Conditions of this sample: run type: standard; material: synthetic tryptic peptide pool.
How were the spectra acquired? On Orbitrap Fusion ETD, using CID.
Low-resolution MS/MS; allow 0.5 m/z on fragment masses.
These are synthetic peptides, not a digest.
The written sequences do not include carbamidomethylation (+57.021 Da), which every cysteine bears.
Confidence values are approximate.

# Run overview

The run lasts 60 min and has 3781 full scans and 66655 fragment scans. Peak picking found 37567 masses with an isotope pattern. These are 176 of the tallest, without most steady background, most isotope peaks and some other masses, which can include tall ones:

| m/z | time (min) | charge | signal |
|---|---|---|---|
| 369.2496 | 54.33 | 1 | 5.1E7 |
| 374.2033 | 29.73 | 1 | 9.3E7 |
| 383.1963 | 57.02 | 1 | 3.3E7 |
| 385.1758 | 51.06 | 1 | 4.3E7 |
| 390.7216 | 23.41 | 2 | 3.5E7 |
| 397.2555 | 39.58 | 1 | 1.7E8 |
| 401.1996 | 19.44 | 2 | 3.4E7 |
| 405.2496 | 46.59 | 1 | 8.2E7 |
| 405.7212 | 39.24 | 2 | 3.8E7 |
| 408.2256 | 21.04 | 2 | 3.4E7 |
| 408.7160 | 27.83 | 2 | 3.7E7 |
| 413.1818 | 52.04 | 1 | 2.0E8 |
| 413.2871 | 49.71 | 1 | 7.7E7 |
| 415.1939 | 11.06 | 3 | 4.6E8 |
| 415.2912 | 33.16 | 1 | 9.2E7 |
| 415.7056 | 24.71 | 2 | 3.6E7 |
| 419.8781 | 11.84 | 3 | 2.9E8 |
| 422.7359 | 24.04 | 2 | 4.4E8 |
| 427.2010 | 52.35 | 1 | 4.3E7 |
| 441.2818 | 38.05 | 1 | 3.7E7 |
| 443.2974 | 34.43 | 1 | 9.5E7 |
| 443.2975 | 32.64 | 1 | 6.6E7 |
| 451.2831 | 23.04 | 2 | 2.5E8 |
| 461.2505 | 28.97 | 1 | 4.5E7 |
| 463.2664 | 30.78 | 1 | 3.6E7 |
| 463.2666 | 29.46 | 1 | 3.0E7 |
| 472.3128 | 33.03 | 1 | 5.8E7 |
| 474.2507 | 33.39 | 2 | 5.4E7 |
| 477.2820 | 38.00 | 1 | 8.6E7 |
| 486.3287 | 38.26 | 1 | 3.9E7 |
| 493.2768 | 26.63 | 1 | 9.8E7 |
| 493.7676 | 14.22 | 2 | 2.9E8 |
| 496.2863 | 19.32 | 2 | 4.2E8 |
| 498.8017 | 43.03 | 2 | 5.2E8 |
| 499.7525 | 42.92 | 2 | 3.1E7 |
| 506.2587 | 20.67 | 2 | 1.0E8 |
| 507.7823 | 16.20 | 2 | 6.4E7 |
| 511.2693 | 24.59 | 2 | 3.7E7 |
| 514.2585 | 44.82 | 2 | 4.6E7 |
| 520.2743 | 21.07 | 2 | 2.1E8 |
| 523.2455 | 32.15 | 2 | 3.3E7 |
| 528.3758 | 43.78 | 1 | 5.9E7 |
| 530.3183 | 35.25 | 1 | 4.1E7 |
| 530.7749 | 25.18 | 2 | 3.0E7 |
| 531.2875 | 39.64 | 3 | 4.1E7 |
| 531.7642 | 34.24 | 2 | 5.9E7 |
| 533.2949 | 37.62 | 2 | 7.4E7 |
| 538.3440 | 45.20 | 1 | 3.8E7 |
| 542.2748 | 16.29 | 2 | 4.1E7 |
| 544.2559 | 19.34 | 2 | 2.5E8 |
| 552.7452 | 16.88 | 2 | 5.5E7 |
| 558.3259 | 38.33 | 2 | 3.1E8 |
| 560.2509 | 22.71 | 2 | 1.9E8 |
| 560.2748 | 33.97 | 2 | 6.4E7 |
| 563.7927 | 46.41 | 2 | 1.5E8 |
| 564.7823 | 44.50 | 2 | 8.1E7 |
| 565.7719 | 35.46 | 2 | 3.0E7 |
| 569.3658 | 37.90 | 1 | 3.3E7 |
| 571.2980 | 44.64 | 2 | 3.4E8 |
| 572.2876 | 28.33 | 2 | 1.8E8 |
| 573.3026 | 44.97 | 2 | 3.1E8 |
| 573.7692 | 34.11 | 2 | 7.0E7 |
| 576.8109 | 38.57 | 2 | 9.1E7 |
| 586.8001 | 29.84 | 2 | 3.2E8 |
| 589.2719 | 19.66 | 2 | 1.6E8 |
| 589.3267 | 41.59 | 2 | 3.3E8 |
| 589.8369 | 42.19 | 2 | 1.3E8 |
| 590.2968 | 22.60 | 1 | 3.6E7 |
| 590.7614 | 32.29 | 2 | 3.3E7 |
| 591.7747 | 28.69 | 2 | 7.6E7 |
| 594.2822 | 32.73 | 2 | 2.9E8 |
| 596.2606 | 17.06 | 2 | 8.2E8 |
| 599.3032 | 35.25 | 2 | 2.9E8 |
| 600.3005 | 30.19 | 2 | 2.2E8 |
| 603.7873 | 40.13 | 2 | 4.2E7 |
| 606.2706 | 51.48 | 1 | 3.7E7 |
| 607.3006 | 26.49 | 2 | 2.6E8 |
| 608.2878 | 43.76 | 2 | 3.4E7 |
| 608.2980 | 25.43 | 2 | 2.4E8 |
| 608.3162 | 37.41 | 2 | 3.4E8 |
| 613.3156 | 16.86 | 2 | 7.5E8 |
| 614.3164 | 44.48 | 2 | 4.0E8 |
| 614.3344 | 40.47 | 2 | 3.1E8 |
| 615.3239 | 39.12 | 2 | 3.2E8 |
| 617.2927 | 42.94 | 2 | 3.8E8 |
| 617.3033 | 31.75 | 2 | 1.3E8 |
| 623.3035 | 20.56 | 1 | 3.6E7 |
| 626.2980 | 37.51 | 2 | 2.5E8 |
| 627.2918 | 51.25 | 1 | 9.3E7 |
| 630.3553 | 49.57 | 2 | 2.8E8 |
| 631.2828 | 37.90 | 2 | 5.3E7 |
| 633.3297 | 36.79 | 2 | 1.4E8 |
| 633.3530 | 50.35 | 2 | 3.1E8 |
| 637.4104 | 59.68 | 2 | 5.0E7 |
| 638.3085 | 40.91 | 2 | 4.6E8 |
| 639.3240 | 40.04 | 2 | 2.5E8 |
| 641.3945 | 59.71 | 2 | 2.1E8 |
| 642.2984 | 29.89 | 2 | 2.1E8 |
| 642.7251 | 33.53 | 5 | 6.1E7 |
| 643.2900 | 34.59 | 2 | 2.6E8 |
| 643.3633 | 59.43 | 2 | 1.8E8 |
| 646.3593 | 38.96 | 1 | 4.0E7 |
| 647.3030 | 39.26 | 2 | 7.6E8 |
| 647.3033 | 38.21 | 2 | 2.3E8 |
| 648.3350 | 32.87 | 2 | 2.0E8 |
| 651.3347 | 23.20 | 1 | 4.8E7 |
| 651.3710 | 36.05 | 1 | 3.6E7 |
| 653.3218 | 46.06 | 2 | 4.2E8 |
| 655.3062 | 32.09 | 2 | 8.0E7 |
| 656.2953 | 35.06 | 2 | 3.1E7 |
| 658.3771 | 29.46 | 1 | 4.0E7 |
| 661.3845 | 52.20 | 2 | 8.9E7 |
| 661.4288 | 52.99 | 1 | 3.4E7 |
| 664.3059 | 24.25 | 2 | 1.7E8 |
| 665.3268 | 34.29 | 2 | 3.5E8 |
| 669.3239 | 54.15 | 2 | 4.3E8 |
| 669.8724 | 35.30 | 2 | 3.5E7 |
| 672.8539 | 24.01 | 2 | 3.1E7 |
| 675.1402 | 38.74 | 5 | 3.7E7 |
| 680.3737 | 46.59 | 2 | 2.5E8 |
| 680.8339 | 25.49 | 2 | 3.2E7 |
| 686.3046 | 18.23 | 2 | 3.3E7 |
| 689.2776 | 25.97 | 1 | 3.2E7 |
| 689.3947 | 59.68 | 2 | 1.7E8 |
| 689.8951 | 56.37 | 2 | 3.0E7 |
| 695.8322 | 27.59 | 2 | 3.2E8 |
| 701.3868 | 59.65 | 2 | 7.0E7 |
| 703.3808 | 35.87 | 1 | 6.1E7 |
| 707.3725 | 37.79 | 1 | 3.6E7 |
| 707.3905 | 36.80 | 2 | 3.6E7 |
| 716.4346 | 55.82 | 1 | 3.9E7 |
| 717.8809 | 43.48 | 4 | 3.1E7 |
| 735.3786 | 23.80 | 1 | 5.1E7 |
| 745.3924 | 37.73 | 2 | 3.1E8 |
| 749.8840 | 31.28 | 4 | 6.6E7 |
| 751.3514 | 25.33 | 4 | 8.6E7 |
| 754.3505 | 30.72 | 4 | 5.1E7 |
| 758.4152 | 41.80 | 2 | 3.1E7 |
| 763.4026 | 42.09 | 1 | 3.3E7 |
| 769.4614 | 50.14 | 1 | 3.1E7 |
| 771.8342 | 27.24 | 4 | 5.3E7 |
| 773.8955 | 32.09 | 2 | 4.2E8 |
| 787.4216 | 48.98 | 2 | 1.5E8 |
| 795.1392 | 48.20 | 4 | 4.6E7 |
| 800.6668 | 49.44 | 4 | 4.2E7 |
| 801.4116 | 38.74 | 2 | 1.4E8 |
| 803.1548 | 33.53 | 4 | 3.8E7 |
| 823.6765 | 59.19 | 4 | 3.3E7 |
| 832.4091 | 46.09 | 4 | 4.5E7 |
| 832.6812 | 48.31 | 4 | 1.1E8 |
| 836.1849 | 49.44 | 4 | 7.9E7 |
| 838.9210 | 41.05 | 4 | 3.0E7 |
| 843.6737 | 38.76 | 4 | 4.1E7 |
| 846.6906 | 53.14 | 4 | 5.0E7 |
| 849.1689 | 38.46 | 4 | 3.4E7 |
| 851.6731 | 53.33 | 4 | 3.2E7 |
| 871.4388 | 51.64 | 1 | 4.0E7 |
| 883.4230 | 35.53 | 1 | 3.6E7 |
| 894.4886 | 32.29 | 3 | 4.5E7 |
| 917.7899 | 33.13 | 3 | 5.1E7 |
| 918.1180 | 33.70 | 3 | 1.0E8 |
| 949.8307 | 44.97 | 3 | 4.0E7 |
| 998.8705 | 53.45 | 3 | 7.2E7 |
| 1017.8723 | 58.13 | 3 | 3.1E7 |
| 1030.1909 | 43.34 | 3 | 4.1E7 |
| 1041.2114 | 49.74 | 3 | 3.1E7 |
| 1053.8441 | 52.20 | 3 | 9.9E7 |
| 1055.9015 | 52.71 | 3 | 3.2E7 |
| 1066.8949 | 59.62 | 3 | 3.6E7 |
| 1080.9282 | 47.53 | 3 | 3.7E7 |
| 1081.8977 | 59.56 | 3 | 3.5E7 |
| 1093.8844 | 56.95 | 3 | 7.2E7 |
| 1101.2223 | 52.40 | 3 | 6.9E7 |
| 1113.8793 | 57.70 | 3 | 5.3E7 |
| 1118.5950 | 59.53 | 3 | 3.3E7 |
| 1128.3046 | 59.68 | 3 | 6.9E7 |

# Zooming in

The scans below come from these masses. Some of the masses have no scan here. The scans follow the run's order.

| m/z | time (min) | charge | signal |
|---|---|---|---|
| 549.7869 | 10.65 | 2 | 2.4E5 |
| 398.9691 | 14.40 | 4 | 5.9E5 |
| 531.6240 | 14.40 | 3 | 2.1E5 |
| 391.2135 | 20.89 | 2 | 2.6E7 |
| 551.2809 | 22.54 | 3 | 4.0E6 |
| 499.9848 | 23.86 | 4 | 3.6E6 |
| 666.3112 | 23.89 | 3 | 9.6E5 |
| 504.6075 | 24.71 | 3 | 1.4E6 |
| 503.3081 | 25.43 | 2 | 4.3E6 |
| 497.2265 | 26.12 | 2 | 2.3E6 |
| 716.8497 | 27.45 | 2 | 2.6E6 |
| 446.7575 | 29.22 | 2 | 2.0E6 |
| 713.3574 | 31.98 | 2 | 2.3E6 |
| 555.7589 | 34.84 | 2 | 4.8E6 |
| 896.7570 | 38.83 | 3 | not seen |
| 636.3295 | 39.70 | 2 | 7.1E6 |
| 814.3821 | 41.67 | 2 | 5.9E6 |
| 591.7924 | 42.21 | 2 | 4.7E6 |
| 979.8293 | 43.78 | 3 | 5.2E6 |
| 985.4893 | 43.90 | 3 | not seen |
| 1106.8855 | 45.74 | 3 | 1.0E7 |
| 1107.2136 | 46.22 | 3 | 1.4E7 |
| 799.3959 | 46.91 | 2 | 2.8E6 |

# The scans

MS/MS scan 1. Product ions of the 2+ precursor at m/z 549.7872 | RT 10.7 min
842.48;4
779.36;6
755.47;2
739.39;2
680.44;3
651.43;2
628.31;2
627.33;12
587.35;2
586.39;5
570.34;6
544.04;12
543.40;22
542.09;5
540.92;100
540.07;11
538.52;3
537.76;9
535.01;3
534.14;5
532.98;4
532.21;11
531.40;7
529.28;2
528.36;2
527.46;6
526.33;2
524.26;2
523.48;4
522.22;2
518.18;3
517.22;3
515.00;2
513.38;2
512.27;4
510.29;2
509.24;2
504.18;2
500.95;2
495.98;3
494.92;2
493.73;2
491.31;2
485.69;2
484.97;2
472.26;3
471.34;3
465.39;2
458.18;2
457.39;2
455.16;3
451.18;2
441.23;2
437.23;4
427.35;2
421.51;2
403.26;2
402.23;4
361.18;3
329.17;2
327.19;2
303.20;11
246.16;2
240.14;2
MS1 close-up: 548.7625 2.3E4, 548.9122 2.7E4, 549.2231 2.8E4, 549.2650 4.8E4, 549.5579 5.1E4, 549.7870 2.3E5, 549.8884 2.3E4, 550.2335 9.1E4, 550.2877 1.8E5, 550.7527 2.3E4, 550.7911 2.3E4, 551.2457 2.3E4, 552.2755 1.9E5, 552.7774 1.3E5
Matched peaks: y2+ = 303.20, y3+ = 402.23, b4-NH3+ = 455.16, b4+ = 472.26, b5-NH3+ = 512.27, b5-NH3+ iso1 = 513.38, b5+ = 529.28, prec-H2O++ = 540.92, y5+ = 570.34, y6+ = 627.33, y6+ iso1 = 628.31, b8-NH3+ = 779.36, y8+ = 842.48
Suggested sequence: QQSQGPAVQR
Probability: 99%

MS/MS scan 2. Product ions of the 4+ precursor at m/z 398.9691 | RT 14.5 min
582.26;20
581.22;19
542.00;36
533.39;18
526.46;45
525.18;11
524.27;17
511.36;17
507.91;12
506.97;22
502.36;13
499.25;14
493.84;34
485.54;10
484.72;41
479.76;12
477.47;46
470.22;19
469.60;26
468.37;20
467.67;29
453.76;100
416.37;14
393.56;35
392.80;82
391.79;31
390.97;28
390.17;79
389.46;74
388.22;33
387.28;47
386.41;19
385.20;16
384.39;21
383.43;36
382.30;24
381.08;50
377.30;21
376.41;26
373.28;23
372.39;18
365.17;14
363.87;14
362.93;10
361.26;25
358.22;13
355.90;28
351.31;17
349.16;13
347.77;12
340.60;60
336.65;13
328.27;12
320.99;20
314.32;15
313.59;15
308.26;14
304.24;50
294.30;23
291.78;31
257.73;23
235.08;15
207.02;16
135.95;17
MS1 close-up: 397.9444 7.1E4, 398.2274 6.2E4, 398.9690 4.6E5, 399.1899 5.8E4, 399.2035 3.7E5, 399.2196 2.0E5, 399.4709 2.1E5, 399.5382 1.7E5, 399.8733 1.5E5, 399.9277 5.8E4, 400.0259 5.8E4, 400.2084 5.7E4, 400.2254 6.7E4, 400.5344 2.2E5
Matched peaks: b2+ = 235.08, y3+ = 373.28, y12+++ = 453.76, y13+++ = 477.47, b9++ = 493.84, b5-H2O+ = 524.27, y9++ = 526.46
Suggested sequence: YAHAVLGHHPHVVR
Probability: 99%

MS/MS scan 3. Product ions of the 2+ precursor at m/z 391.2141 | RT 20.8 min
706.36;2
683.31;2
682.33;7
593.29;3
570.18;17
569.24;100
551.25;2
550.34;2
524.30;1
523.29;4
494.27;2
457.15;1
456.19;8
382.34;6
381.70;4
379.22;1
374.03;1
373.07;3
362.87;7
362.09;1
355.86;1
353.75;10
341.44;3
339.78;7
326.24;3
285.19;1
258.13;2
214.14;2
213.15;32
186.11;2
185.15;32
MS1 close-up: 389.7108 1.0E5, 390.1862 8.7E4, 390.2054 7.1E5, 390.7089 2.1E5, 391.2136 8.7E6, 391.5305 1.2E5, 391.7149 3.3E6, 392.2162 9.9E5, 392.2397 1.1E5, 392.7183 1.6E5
Matched peaks: a2+ = 185.15, b2+ = 213.15, b3+ = 326.24, b7++ = 353.75, prec-H2O++ = 382.34, y5+ = 456.19, y5+ iso1 = 457.15, a5+ = 550.34, y6-H2O+ = 551.25, y6+ = 569.24, y6+ iso1 = 570.18, y7+ = 682.33, y7+ iso1 = 683.31, b7+ = 706.36
Suggested sequence: VLLDHGAG
Probability: 99%

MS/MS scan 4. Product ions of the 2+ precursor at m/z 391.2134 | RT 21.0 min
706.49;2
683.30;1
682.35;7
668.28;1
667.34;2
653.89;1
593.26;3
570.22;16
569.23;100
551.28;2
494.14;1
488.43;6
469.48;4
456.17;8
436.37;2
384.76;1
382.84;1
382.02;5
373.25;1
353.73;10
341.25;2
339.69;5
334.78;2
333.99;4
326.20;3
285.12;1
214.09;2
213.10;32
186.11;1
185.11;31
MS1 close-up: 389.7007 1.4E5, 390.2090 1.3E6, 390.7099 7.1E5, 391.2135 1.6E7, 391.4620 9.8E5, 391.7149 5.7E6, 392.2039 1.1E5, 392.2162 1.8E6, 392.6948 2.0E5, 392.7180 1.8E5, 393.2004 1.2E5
The same precursor as scan 3 and at about the same time. The peaks in common include scan 3's b2+, b3+, b7++, y5+, y6+ and y7+.
Matched peaks: a2+ = 185.11, b2+ = 213.10, b3+ = 326.20, y4+ = 341.25, b7++ = 353.73, y5+ = 456.17, y6+ = 569.23, y6+ iso1 = 570.22, y7+ = 682.35, y7+ iso1 = 683.30
Suggested sequence: VLLDHGAG
Probability: 99%

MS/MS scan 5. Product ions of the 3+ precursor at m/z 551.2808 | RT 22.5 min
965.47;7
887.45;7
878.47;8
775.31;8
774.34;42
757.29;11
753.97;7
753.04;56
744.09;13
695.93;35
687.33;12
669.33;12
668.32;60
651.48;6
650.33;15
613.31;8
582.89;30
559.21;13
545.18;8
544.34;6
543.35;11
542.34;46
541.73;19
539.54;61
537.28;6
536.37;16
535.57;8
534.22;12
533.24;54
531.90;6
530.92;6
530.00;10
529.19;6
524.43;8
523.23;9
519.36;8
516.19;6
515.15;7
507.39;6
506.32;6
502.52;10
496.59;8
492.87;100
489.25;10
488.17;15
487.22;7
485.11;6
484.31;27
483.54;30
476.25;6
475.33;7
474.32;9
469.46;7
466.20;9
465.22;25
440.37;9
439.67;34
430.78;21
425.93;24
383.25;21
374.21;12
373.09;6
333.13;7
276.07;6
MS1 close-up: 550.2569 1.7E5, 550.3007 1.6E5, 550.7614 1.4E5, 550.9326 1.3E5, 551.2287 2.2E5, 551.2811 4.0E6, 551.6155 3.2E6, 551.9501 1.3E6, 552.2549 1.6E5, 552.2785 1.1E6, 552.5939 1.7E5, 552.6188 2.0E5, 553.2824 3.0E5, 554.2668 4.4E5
Matched peaks: y3-H2O+ = 373.09, b7++ = 383.25, b8-H2O++ = 430.78, b8++ = 439.67, b9-H2O++ = 474.32, y4+ = 488.17, y9++ = 492.87, b14+++ = 502.52, y5+ = 559.21, b11++ = 582.89, b6-H2O+ = 650.33, b6-H2O+ iso1 = 651.48, b6+ = 668.32, y6+ = 687.33, b13++ = 695.93, b14-H2O++ = 744.09, b14++ = 753.04, y7-NH3+ = 757.29, y7+ = 774.34, y7+ iso1 = 775.31, b8+ = 878.47, y8+ = 887.45, b9+ = 965.47
Suggested sequence: TQHTSLPLSKAPENE
Probability: 99%

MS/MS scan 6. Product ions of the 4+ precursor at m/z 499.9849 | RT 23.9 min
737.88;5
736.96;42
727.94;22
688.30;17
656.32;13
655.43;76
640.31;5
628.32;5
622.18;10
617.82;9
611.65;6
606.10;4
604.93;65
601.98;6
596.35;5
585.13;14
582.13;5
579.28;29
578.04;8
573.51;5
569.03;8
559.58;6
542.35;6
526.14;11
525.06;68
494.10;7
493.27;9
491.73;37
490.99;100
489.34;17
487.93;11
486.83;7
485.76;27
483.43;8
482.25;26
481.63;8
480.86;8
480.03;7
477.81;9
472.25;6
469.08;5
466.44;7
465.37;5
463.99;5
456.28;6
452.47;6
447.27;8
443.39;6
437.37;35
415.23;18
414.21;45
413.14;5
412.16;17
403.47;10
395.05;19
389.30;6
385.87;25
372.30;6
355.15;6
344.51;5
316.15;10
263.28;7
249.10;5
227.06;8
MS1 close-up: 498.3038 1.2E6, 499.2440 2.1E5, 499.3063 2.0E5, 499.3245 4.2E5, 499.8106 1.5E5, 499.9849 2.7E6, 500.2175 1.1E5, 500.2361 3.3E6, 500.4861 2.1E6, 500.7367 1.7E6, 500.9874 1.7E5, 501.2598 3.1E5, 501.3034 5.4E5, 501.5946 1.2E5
Matched peaks: b2+ = 227.06, b3+ = 355.15, b4-NH3+ or y3-NH3+ = 395.05, y3+ or b4+ = 412.16, y11+++ = 437.37, y8++ = 489.34, y12+++ = 491.73, y10++ = 604.93, b16+++ = 617.82, y5+ = 640.31, y11++ = 655.43, b6+ = 688.30, b13-H2O++ or y12-H2O++ = 727.94, y12++ or b13++ = 736.96
Suggested sequence: PEQGLYTCAAEHDLHQK
Probability: 99%

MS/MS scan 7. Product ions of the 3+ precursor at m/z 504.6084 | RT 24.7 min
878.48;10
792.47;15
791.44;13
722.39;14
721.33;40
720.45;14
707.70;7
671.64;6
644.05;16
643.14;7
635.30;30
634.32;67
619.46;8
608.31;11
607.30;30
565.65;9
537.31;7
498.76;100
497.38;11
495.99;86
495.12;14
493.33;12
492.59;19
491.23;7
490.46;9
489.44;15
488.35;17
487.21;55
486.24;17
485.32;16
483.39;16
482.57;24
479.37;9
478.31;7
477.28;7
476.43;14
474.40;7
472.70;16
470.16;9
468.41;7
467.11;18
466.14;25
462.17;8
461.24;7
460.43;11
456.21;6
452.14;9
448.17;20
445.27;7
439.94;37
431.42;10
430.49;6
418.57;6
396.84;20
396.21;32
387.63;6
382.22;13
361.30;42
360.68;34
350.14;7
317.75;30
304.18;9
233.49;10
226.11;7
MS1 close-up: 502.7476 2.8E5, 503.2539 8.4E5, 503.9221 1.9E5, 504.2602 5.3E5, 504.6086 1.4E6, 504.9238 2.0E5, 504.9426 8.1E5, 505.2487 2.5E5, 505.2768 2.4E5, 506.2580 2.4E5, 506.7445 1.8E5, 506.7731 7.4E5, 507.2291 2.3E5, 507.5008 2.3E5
Matched peaks: b2+ = 226.11, y6++ = 317.75, b7++ = 360.68, y7++ = 361.30, b4+ = 382.22, b8++ = 396.21, y8++ = 396.84, b9++ = 439.94, y4-H2O+ = 448.17, b5-NH3+ = 462.17, y4+ = 466.14, b5+ or b10-H2O++ = 479.37, prec-H2O+++ = 498.76, y5+ = 537.31, y11++ = 565.65, b6+ = 607.30, b6+ iso1 = 608.31, y6+ = 634.32, y6+ iso1 = 635.30, y13++ = 644.05, b7+ = 720.45, y7+ = 721.33, y7+ iso1 = 722.39, b8+ = 791.44, y8+ = 792.47, b9+ = 878.48
Suggested sequence: PQGVPQLASPAPGHR
Probability: 99%

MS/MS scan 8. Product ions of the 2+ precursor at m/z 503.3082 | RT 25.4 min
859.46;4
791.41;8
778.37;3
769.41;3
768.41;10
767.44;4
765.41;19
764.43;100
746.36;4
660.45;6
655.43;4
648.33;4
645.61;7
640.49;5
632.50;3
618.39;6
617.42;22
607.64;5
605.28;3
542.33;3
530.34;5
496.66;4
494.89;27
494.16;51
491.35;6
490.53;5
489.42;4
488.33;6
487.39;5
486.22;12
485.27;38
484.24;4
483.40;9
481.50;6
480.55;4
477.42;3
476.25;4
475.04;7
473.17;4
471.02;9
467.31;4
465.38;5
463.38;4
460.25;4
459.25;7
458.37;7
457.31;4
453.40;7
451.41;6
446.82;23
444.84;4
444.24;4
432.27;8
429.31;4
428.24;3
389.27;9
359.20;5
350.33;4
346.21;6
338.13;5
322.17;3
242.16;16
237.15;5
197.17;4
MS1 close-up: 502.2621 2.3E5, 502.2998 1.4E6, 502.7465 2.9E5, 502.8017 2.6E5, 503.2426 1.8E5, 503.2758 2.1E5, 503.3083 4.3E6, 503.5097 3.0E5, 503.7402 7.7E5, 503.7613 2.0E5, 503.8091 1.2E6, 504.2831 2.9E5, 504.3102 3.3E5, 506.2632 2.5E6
Matched peaks: b2+ = 242.16, y3+ = 346.21, b3+ = 389.27, y8++ = 446.82, b4-H2O+ = 458.37, prec-H2O++ = 494.16, y6+ = 617.42, y6+ iso1 = 618.39, b6+ = 660.45, y7+ = 764.43, y7+ iso1 = 765.41, b8+ = 859.46
Suggested sequence: LKFSAIAQK
Probability: 99%

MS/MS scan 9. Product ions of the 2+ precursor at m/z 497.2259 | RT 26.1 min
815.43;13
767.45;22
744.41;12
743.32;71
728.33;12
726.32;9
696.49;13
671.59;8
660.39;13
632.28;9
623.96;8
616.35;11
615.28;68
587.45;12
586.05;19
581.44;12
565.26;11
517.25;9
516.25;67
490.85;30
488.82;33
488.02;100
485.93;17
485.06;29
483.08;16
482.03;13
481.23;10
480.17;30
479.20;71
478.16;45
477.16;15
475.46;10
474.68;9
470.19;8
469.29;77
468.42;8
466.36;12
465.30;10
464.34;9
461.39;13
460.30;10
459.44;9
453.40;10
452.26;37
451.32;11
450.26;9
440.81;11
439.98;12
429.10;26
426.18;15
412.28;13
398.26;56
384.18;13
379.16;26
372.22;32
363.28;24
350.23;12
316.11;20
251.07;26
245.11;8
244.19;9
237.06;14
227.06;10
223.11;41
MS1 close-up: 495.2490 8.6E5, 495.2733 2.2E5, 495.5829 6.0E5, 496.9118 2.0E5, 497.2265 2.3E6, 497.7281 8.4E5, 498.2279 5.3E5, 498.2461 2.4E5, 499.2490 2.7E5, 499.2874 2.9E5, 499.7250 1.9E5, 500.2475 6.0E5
Matched peaks: a2+ = 223.11, b2+ = 251.07, y2+ = 316.11, y6++ = 372.22, b3+ = 379.16, y3+ = 429.10, b4+ = 478.16, prec-H2O++ = 488.02, y4+ = 516.25, y4+ iso1 = 517.25, b5+ = 565.26, y5+ = 615.28, y5+ iso1 = 616.35, y6-NH3+ = 726.32, y6+ = 743.32, y6+ iso1 = 744.41, b7+ = 815.43
Suggested sequence: SYQVSLHC
Probability: 99%

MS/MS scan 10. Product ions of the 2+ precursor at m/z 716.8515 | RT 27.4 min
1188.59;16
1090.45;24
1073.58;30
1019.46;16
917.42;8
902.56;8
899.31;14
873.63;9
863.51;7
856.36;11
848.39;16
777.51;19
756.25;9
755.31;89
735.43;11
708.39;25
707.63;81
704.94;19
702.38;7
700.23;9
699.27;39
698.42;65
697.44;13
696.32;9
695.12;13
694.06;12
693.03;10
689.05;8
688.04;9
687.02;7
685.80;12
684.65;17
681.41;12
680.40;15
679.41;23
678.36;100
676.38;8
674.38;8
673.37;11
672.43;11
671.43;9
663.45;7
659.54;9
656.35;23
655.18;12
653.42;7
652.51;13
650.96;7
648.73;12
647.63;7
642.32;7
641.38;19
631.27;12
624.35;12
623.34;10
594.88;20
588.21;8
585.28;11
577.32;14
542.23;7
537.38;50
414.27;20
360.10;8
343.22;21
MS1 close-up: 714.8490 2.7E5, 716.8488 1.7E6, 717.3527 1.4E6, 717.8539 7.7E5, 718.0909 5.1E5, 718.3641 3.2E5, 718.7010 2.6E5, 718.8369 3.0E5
Matched peaks: y3+ = 343.22, b3+ = 360.10, y4+ = 414.27, y10++ = 537.38, y5+ = 577.32, b5+ = 585.28, y11++ = 594.88, b6+ = 656.35, y12++ = 659.54, y6+ = 678.36, y6+ iso1 = 679.41, prec-H2O++ = 707.63, b7+ = 755.31, b7+ iso1 = 756.25, y7+ = 777.51, y8+ = 848.39, b8+ = 856.36, b9+ = 1019.46, y10+ = 1073.58, b10+ = 1090.45, y11+ = 1188.59
Suggested sequence: DEDPQAVTYAPVK
Probability: 99%

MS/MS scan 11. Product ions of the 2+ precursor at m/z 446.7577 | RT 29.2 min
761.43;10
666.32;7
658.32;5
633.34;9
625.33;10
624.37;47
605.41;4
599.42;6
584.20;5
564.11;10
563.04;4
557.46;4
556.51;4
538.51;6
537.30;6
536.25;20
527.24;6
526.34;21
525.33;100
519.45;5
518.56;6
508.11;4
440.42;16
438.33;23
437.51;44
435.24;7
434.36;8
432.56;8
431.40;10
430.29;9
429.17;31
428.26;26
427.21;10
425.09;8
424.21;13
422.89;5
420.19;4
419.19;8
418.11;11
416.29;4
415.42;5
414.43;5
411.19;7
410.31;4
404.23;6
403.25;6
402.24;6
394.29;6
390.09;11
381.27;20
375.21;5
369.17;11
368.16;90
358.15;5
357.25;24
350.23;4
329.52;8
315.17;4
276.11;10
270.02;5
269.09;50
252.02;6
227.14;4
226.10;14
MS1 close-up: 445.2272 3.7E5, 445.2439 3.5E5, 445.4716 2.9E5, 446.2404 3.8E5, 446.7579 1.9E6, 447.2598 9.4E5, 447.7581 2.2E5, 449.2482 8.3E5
Matched peaks: b2+ = 269.09, b3-H2O+ = 350.23, y3+ = 357.25, y3+ iso1 = 358.15, b3+ = 368.16, b3+ iso1 = 369.17, y7++ or b7++ = 381.27, y4-H2O+ = 410.31, y4+ = 428.26, prec-H2O++ = 437.51, y5+ = 525.33, y5+ iso1 = 526.34, b5+ = 536.25, b5+ iso1 = 537.30, y6+ = 624.37, y6+ iso1 = 625.33, b6+ = 633.34, y7+ or b7+ = 761.43
Suggested sequence: MHVPAPKL
Probability: 99%

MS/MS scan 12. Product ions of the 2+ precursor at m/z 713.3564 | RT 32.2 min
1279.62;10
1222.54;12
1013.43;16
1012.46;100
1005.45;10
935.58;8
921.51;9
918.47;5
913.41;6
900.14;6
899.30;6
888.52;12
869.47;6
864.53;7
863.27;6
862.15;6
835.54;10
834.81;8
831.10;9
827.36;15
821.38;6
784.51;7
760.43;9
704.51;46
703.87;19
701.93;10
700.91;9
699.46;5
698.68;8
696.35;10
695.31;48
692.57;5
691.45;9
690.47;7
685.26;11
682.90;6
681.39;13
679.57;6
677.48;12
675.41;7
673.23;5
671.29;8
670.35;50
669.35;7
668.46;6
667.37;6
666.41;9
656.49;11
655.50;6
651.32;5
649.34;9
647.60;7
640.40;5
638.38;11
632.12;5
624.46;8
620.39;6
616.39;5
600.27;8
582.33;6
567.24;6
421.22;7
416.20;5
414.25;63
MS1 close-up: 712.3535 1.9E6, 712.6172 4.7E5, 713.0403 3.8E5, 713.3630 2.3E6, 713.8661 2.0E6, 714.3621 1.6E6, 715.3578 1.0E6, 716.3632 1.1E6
Matched peaks: y4+ = 414.25, b4+ = 421.22, a7+ = 638.38, b7+ = 666.41, y6+ = 673.23, prec-H2O++ = 704.51, y7+ = 760.43, b9+ = 913.41, y9+ = 918.47, y10+ = 1005.45, b10+ = 1012.46, b10+ iso1 = 1013.43, b12+ = 1222.54, b13+ = 1279.62
Suggested sequence: GHILSGTSCVPLGQ
Probability: 90%

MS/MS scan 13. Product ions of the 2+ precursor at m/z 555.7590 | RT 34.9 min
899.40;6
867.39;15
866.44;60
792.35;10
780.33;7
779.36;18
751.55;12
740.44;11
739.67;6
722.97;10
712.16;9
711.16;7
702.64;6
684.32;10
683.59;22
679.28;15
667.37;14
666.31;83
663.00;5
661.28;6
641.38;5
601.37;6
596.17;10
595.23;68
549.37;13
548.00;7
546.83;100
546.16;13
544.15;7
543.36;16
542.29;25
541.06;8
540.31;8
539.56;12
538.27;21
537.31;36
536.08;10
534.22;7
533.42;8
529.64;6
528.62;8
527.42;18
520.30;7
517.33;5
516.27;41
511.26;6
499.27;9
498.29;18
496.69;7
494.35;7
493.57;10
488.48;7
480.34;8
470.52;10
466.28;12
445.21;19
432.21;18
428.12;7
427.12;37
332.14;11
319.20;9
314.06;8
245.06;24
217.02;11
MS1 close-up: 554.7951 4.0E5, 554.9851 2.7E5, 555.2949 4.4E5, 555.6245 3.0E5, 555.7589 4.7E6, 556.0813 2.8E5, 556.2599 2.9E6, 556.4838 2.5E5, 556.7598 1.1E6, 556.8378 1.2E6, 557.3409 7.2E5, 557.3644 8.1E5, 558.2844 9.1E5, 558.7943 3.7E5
Matched peaks: a2+ = 217.02, b2+ = 245.06, b3-H2O+ = 314.06, y2+ = 319.20, b3+ = 332.14, b4-H2O+ = 427.12, b4-H2O+ iso1 = 428.12, y3+ = 432.21, b4+ = 445.21, y8++ or b5-H2O+ = 498.29, b5+ = 516.27, b5+ iso1 = 517.33, prec-H2O++ = 546.83, y4+ = 595.23, y4+ iso1 = 596.17, b6-H2O+ = 661.28, y5+ = 666.31, y5+ iso1 = 667.37, b6+ = 679.28, y6+ = 779.36, y6+ iso1 = 780.33, b7+ = 792.35, y7+ = 866.44, y7+ iso1 = 867.39
Suggested sequence: DESLAYIYH
Probability: 99%

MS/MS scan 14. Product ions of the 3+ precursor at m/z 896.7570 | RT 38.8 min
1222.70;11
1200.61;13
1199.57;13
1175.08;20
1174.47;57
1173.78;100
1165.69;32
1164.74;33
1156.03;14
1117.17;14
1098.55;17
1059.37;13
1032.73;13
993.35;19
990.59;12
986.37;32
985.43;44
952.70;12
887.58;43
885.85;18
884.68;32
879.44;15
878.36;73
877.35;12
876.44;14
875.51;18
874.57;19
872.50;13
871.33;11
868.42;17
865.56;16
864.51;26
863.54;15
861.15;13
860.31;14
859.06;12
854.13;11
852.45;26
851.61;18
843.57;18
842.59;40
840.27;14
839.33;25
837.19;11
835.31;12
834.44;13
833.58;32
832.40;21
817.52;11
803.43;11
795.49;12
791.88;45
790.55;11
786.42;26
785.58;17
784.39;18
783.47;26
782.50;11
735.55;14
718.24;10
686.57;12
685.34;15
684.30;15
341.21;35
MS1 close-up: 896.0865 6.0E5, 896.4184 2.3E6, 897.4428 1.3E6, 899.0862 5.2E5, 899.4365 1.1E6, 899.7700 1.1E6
Matched peaks: y3+ = 341.21, y6+ = 684.30, y7+ = 783.47, b18++ = 852.45, y9+ = 985.43, y9+ iso1 = 986.37, y10+ = 1098.55, b24++ = 1174.47, y11+ = 1199.57
Suggested sequence: M(ox)GGHMGGLSGSTTVTVTLSDVNDNPPK
Probability: 50%
Other candidates: MGGHM(ox)GGLSGSTTVTVTLSDVNDNPPK - 40%

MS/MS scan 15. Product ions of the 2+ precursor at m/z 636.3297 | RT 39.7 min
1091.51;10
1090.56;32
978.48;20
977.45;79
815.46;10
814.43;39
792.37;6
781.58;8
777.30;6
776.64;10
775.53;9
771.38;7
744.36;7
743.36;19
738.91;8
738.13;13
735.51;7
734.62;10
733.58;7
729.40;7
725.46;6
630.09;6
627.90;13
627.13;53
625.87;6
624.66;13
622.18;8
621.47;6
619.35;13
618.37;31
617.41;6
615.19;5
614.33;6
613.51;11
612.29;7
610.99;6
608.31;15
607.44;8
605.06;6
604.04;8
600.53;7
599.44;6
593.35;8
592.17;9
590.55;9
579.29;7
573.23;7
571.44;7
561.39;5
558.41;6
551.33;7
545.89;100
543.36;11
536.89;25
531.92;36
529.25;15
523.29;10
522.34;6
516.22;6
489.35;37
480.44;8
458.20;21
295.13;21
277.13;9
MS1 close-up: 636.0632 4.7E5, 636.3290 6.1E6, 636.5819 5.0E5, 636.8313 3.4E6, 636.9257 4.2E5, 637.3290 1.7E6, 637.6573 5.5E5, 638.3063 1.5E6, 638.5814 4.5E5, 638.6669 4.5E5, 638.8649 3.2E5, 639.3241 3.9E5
Matched peaks: y2-H2O+ = 277.13, y2+ = 295.13, y3+ = 458.20, b9++ = 489.35, y4+ = 529.25, b5+ = 543.36, b10++ = 545.89, y9++ = 551.33, y10++ = 608.31, b6-H2O+ = 612.29, prec-H2O++ = 627.13, b7-H2O+ = 725.46, y6+ = 729.40, b7+ = 743.36, b7+ iso1 = 744.36, b8+ = 814.43, b8+ iso1 = 815.46, b9+ = 977.45, b9+ iso1 = 978.48, b10+ = 1090.56, b10+ iso1 = 1091.51
Suggested sequence: GLKDESLAYIY
Probability: 99%

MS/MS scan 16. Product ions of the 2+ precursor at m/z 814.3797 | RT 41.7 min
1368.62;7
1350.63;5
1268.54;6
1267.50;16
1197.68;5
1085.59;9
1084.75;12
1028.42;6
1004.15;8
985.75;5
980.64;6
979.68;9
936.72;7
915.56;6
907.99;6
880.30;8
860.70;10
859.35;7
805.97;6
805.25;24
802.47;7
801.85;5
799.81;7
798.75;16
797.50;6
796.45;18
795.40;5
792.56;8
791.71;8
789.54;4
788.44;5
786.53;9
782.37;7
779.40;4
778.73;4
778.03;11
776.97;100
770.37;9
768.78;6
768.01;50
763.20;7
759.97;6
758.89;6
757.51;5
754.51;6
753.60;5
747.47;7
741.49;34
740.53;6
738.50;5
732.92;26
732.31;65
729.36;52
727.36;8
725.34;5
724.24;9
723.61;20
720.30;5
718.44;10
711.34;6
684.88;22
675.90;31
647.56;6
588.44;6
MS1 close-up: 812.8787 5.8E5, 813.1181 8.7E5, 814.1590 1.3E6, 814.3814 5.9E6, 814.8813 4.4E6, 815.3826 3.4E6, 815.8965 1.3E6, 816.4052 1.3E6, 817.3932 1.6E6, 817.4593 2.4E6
Matched peaks: y13++ = 675.90, b12++ = 684.88, b6-NH3+ = 711.34, b13++ = 741.49, b14++ = 776.97, prec-H2O++ = 805.25, b8+ = 1028.42, b11+ = 1267.50, b11+ iso1 = 1268.54, b12+ = 1368.62
Suggested sequence: NYAFTMHYPAATLAG
Probability: 99%

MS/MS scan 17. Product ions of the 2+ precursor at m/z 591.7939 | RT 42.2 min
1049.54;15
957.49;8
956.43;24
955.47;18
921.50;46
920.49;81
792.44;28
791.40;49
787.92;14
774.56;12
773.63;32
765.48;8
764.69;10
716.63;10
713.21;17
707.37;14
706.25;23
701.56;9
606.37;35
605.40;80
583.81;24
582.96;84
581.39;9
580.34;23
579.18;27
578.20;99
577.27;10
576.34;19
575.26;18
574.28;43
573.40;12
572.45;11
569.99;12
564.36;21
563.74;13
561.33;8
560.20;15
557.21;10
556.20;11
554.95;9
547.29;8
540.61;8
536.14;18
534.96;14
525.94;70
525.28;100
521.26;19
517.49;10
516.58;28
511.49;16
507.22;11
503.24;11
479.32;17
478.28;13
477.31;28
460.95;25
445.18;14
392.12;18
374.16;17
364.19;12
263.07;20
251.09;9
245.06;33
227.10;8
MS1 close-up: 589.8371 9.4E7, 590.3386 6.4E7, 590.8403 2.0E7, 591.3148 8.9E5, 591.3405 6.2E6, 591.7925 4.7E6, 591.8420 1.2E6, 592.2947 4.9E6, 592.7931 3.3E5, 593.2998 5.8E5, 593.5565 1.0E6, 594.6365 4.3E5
Matched peaks: y2-H2O+ = 245.06, b2+ = 251.09, y2+ = 263.07, b3+ = 364.19, y3-H2O+ = 374.16, y3+ = 392.12, b4+ = 477.31, b8++ = 525.28, y4-H2O+ = 560.20, y4+ = 578.20, y4+ iso1 = 579.18, prec-H2O++ = 582.96, b5+ = 605.40, b5+ iso1 = 606.37, y5+ = 706.25, y5+ iso1 = 707.37, b6+ = 791.40, b6+ iso1 = 792.44, b7+ = 920.49, b7+ iso1 = 921.50, b8+ = 1049.54
Suggested sequence: LHLLQWEED
Probability: 99%

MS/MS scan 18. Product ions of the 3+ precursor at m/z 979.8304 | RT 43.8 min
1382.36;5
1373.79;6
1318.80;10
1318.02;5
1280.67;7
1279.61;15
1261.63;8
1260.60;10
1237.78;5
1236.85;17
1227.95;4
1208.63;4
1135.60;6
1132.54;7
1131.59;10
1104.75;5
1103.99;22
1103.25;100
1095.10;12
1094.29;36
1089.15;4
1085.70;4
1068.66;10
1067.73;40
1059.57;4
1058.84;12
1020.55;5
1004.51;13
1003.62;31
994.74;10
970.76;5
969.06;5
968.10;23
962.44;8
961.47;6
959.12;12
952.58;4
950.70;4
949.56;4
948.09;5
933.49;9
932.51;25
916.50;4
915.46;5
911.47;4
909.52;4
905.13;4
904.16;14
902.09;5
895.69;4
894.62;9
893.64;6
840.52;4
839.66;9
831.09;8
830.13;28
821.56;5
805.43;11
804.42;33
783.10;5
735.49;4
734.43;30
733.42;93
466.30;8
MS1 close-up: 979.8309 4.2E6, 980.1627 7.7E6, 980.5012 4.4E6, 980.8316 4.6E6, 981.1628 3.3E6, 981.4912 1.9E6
Matched peaks: y3+ = 466.30, y6+ = 733.42, y6+ iso1 = 734.43, b16++ = 783.10, y7+ = 804.42, y7+ iso1 = 805.43, y15++ = 830.13, b17++ = 839.66, y17++ = 902.09, b18++ = 904.16, y8-NH3+ = 915.46, y8+ = 932.51, y8+ iso1 = 933.49, b19-H2O++ = 959.12, b19++ = 968.10, b20-H2O++ = 994.74, y9+ or b20++ = 1003.62, b10+ = 1020.55, b21++ = 1067.73, b22-H2O++ = 1094.29, b22++ = 1103.25, y10+ = 1131.59, y10+ iso1 = 1132.54, b11+ = 1135.60, b25++ = 1236.85, y11+ = 1260.60, b13+ = 1279.61, b13+ iso1 = 1280.67, y12+ = 1373.79, b27++ = 1382.36
Suggested sequence: APGFLQLHGVDGSPGMLEQAQAPGLYQR
Probability: 90%

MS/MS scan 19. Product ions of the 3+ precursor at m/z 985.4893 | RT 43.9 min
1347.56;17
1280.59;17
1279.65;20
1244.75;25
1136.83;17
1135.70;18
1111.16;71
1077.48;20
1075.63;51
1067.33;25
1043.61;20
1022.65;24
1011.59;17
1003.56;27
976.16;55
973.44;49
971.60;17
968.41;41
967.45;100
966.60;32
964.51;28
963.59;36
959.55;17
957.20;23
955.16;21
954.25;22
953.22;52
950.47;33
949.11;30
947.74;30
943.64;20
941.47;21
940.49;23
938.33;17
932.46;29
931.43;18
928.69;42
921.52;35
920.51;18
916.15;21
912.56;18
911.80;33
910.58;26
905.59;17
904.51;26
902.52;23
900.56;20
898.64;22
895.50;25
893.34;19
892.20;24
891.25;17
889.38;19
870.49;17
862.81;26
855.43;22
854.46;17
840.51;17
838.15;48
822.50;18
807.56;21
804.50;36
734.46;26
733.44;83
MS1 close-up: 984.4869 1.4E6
Matched peaks: y6+ = 733.44, y6+ iso1 = 734.46, y7+ = 804.50, y15++ = 838.15, b18++ = 911.80, b9+ = 921.52, y8+ = 932.46, y18++ = 967.45, b19++ = 976.16, y9+ = 1003.56, b20++ = 1011.59, b21++ = 1075.63, b22++ = 1111.16, b11+ = 1135.70, b25++ = 1244.75, b13+ = 1279.65, b13+ iso1 = 1280.59
Suggested sequence: APGFLQLHGVDGSPGM(ox)LEQAQAPGLYQR picked at isotope +1
Probability: 90%

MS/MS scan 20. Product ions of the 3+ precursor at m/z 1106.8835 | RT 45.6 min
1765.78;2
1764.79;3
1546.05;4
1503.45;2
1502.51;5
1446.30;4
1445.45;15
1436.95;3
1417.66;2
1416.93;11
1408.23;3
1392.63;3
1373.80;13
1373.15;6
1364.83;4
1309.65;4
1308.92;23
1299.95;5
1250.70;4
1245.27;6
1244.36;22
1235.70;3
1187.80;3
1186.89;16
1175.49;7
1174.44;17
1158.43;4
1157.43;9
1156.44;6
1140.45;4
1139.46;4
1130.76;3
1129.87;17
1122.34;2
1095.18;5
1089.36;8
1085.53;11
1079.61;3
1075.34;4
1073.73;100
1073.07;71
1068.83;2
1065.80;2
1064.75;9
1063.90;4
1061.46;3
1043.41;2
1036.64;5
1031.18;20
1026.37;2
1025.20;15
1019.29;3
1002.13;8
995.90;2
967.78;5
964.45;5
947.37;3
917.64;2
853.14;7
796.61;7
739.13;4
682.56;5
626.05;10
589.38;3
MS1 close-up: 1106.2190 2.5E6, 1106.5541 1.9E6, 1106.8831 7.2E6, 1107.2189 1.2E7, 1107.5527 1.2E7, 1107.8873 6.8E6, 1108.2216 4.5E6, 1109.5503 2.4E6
Matched peaks: y5+ = 589.38, y11++ = 626.05, y12++ = 682.56, y14++ = 796.61, y15++ = 853.14, b9+ = 947.37, y8+ = 964.45, y17++ = 967.78, y27+++ = 1002.13, y28+++ = 1031.18, b10-H2O+ = 1043.41, b10+ = 1061.46, y19++ = 1073.07, y9+ = 1079.61, y20++ = 1129.87, b11-H2O+ = 1156.44, b11-NH3+ = 1157.43, b11-NH3+ iso1 = 1158.43, b11+ = 1174.44, b11+ iso1 = 1175.49, y21++ = 1186.89, y22++ = 1244.36, y11+ = 1250.70, y23++ = 1308.92, y24++ = 1373.15, y25++ = 1416.93, y26++ = 1445.45, y27++ = 1502.51, y28++ = 1546.05
Suggested sequence: DLSNGSEEDNLPNTQLDLLGNDYLVSKQVK
Probability: 99%

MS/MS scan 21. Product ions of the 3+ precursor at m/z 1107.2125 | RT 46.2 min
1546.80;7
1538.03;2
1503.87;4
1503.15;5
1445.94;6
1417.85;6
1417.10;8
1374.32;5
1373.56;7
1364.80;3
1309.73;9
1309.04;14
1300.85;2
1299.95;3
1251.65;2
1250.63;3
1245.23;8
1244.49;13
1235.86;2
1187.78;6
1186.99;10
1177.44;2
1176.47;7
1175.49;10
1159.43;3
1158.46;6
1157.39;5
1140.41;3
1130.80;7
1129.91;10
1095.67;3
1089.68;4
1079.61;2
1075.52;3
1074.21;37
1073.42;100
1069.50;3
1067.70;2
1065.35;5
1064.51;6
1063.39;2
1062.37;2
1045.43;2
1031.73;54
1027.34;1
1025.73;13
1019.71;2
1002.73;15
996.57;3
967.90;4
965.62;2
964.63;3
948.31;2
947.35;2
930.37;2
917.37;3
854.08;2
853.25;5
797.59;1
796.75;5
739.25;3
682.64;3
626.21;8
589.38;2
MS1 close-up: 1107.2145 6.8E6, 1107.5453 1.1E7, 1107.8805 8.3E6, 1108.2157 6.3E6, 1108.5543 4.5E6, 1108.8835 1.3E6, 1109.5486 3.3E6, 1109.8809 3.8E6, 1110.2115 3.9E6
Matched peaks: y5+ = 589.38, b9+ = 947.35, y8+ = 964.63, y8+ iso1 = 965.62, y19++ = 1073.42, y20++ = 1129.91, b11-NH3+ = 1157.39, y21++ = 1186.99, y22++ = 1244.49, y23++ = 1309.04, y26++ = 1445.94
Suggested sequence: DLSNGSEEDNLPNTQLDLLGN(deam)DYLVSKQVK
Probability: 45%
Other candidates: DLSNGSEEDN(deam)LPNTQLDLLGNDYLVSKQVK - 30%

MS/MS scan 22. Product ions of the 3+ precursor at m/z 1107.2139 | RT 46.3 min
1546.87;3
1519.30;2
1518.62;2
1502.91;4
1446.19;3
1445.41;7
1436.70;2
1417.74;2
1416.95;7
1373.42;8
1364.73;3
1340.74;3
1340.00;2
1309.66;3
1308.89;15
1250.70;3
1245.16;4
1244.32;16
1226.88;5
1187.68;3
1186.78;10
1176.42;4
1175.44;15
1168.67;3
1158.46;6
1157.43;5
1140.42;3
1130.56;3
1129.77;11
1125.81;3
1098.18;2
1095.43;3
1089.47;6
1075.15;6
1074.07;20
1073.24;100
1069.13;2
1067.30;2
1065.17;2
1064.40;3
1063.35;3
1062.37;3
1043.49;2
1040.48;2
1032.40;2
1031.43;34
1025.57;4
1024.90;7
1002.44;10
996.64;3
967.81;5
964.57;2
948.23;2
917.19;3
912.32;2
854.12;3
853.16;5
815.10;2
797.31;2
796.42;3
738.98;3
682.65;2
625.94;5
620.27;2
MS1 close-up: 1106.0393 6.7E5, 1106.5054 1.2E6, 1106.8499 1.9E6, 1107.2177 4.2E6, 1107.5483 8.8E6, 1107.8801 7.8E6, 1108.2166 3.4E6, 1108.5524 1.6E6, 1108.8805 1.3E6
Compared with scan 20, the neutral mass is about 0.99 Da heavier. Recurring here: scan 20's y22++, y23++, y24++, y25++, y26++, y27++, y27+++ and y28+++.
Matched peaks: y15++ = 853.16, y16++ = 917.19, b9+ = 948.23, y8+ = 964.57, y27+++ = 1002.44, y28+++ = 1031.43, b10+ = 1062.37, y19++ = 1073.24, y20++ = 1129.77, b11-H2O+ = 1157.43, b11-NH3+ = 1158.46, b11+ = 1175.44, b11+ iso1 = 1176.42, y21++ = 1186.78, y22++ = 1244.32, y11+ = 1250.70, y23++ = 1308.89, y24++ = 1373.42, y25++ = 1416.95, y26++ = 1445.41, y27++ = 1502.91
Suggested sequence: DLSN(deam)GSEEDNLPNTQLDLLGNDYLVSKQVK
Probability: 90%

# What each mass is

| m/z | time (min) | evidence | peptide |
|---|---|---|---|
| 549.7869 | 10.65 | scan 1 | QQSQGPAVQR |
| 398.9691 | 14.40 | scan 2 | YAHAVLGHHPHVVR |
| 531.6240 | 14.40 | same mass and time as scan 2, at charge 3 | YAHAVLGHHPHVVR |
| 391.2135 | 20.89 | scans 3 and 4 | VLLDHGAG |
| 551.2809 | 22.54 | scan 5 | TQHTSLPLSKAPENE |
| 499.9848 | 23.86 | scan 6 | PEQGLYTCAAEHDLHQK |
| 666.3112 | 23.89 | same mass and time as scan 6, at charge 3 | PEQGLYTCAAEHDLHQK |
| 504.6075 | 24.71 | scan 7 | PQGVPQLASPAPGHR |
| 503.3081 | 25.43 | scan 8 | LKFSAIAQK |
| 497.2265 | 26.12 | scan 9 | SYQVSLHC |
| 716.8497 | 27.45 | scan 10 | DEDPQAVTYAPVK |
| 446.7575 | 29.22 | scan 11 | MHVPAPKL |
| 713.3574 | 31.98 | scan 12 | GHILSGTSCVPLGQ |
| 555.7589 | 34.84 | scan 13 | DESLAYIYH |
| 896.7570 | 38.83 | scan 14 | M(ox)GGHMGGLSGSTTVTVTLSDVNDNPPK (site uncertain) |
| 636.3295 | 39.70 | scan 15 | GLKDESLAYIY |
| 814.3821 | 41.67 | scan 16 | NYAFTMHYPAATLAG |
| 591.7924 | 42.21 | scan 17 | LHLLQWEED |
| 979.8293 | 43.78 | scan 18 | APGFLQLHGVDGSPGMLEQAQAPGLYQR |
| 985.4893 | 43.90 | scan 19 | APGFLQLHGVDGSPGM(ox)LEQAQAPGLYQR picked at isotope +1 |
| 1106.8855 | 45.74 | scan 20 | DLSNGSEEDNLPNTQLDLLGNDYLVSKQVK |
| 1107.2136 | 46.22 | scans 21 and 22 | DLSN(deam)GSEEDNLPNTQLDLLGNDYLVSKQVK |
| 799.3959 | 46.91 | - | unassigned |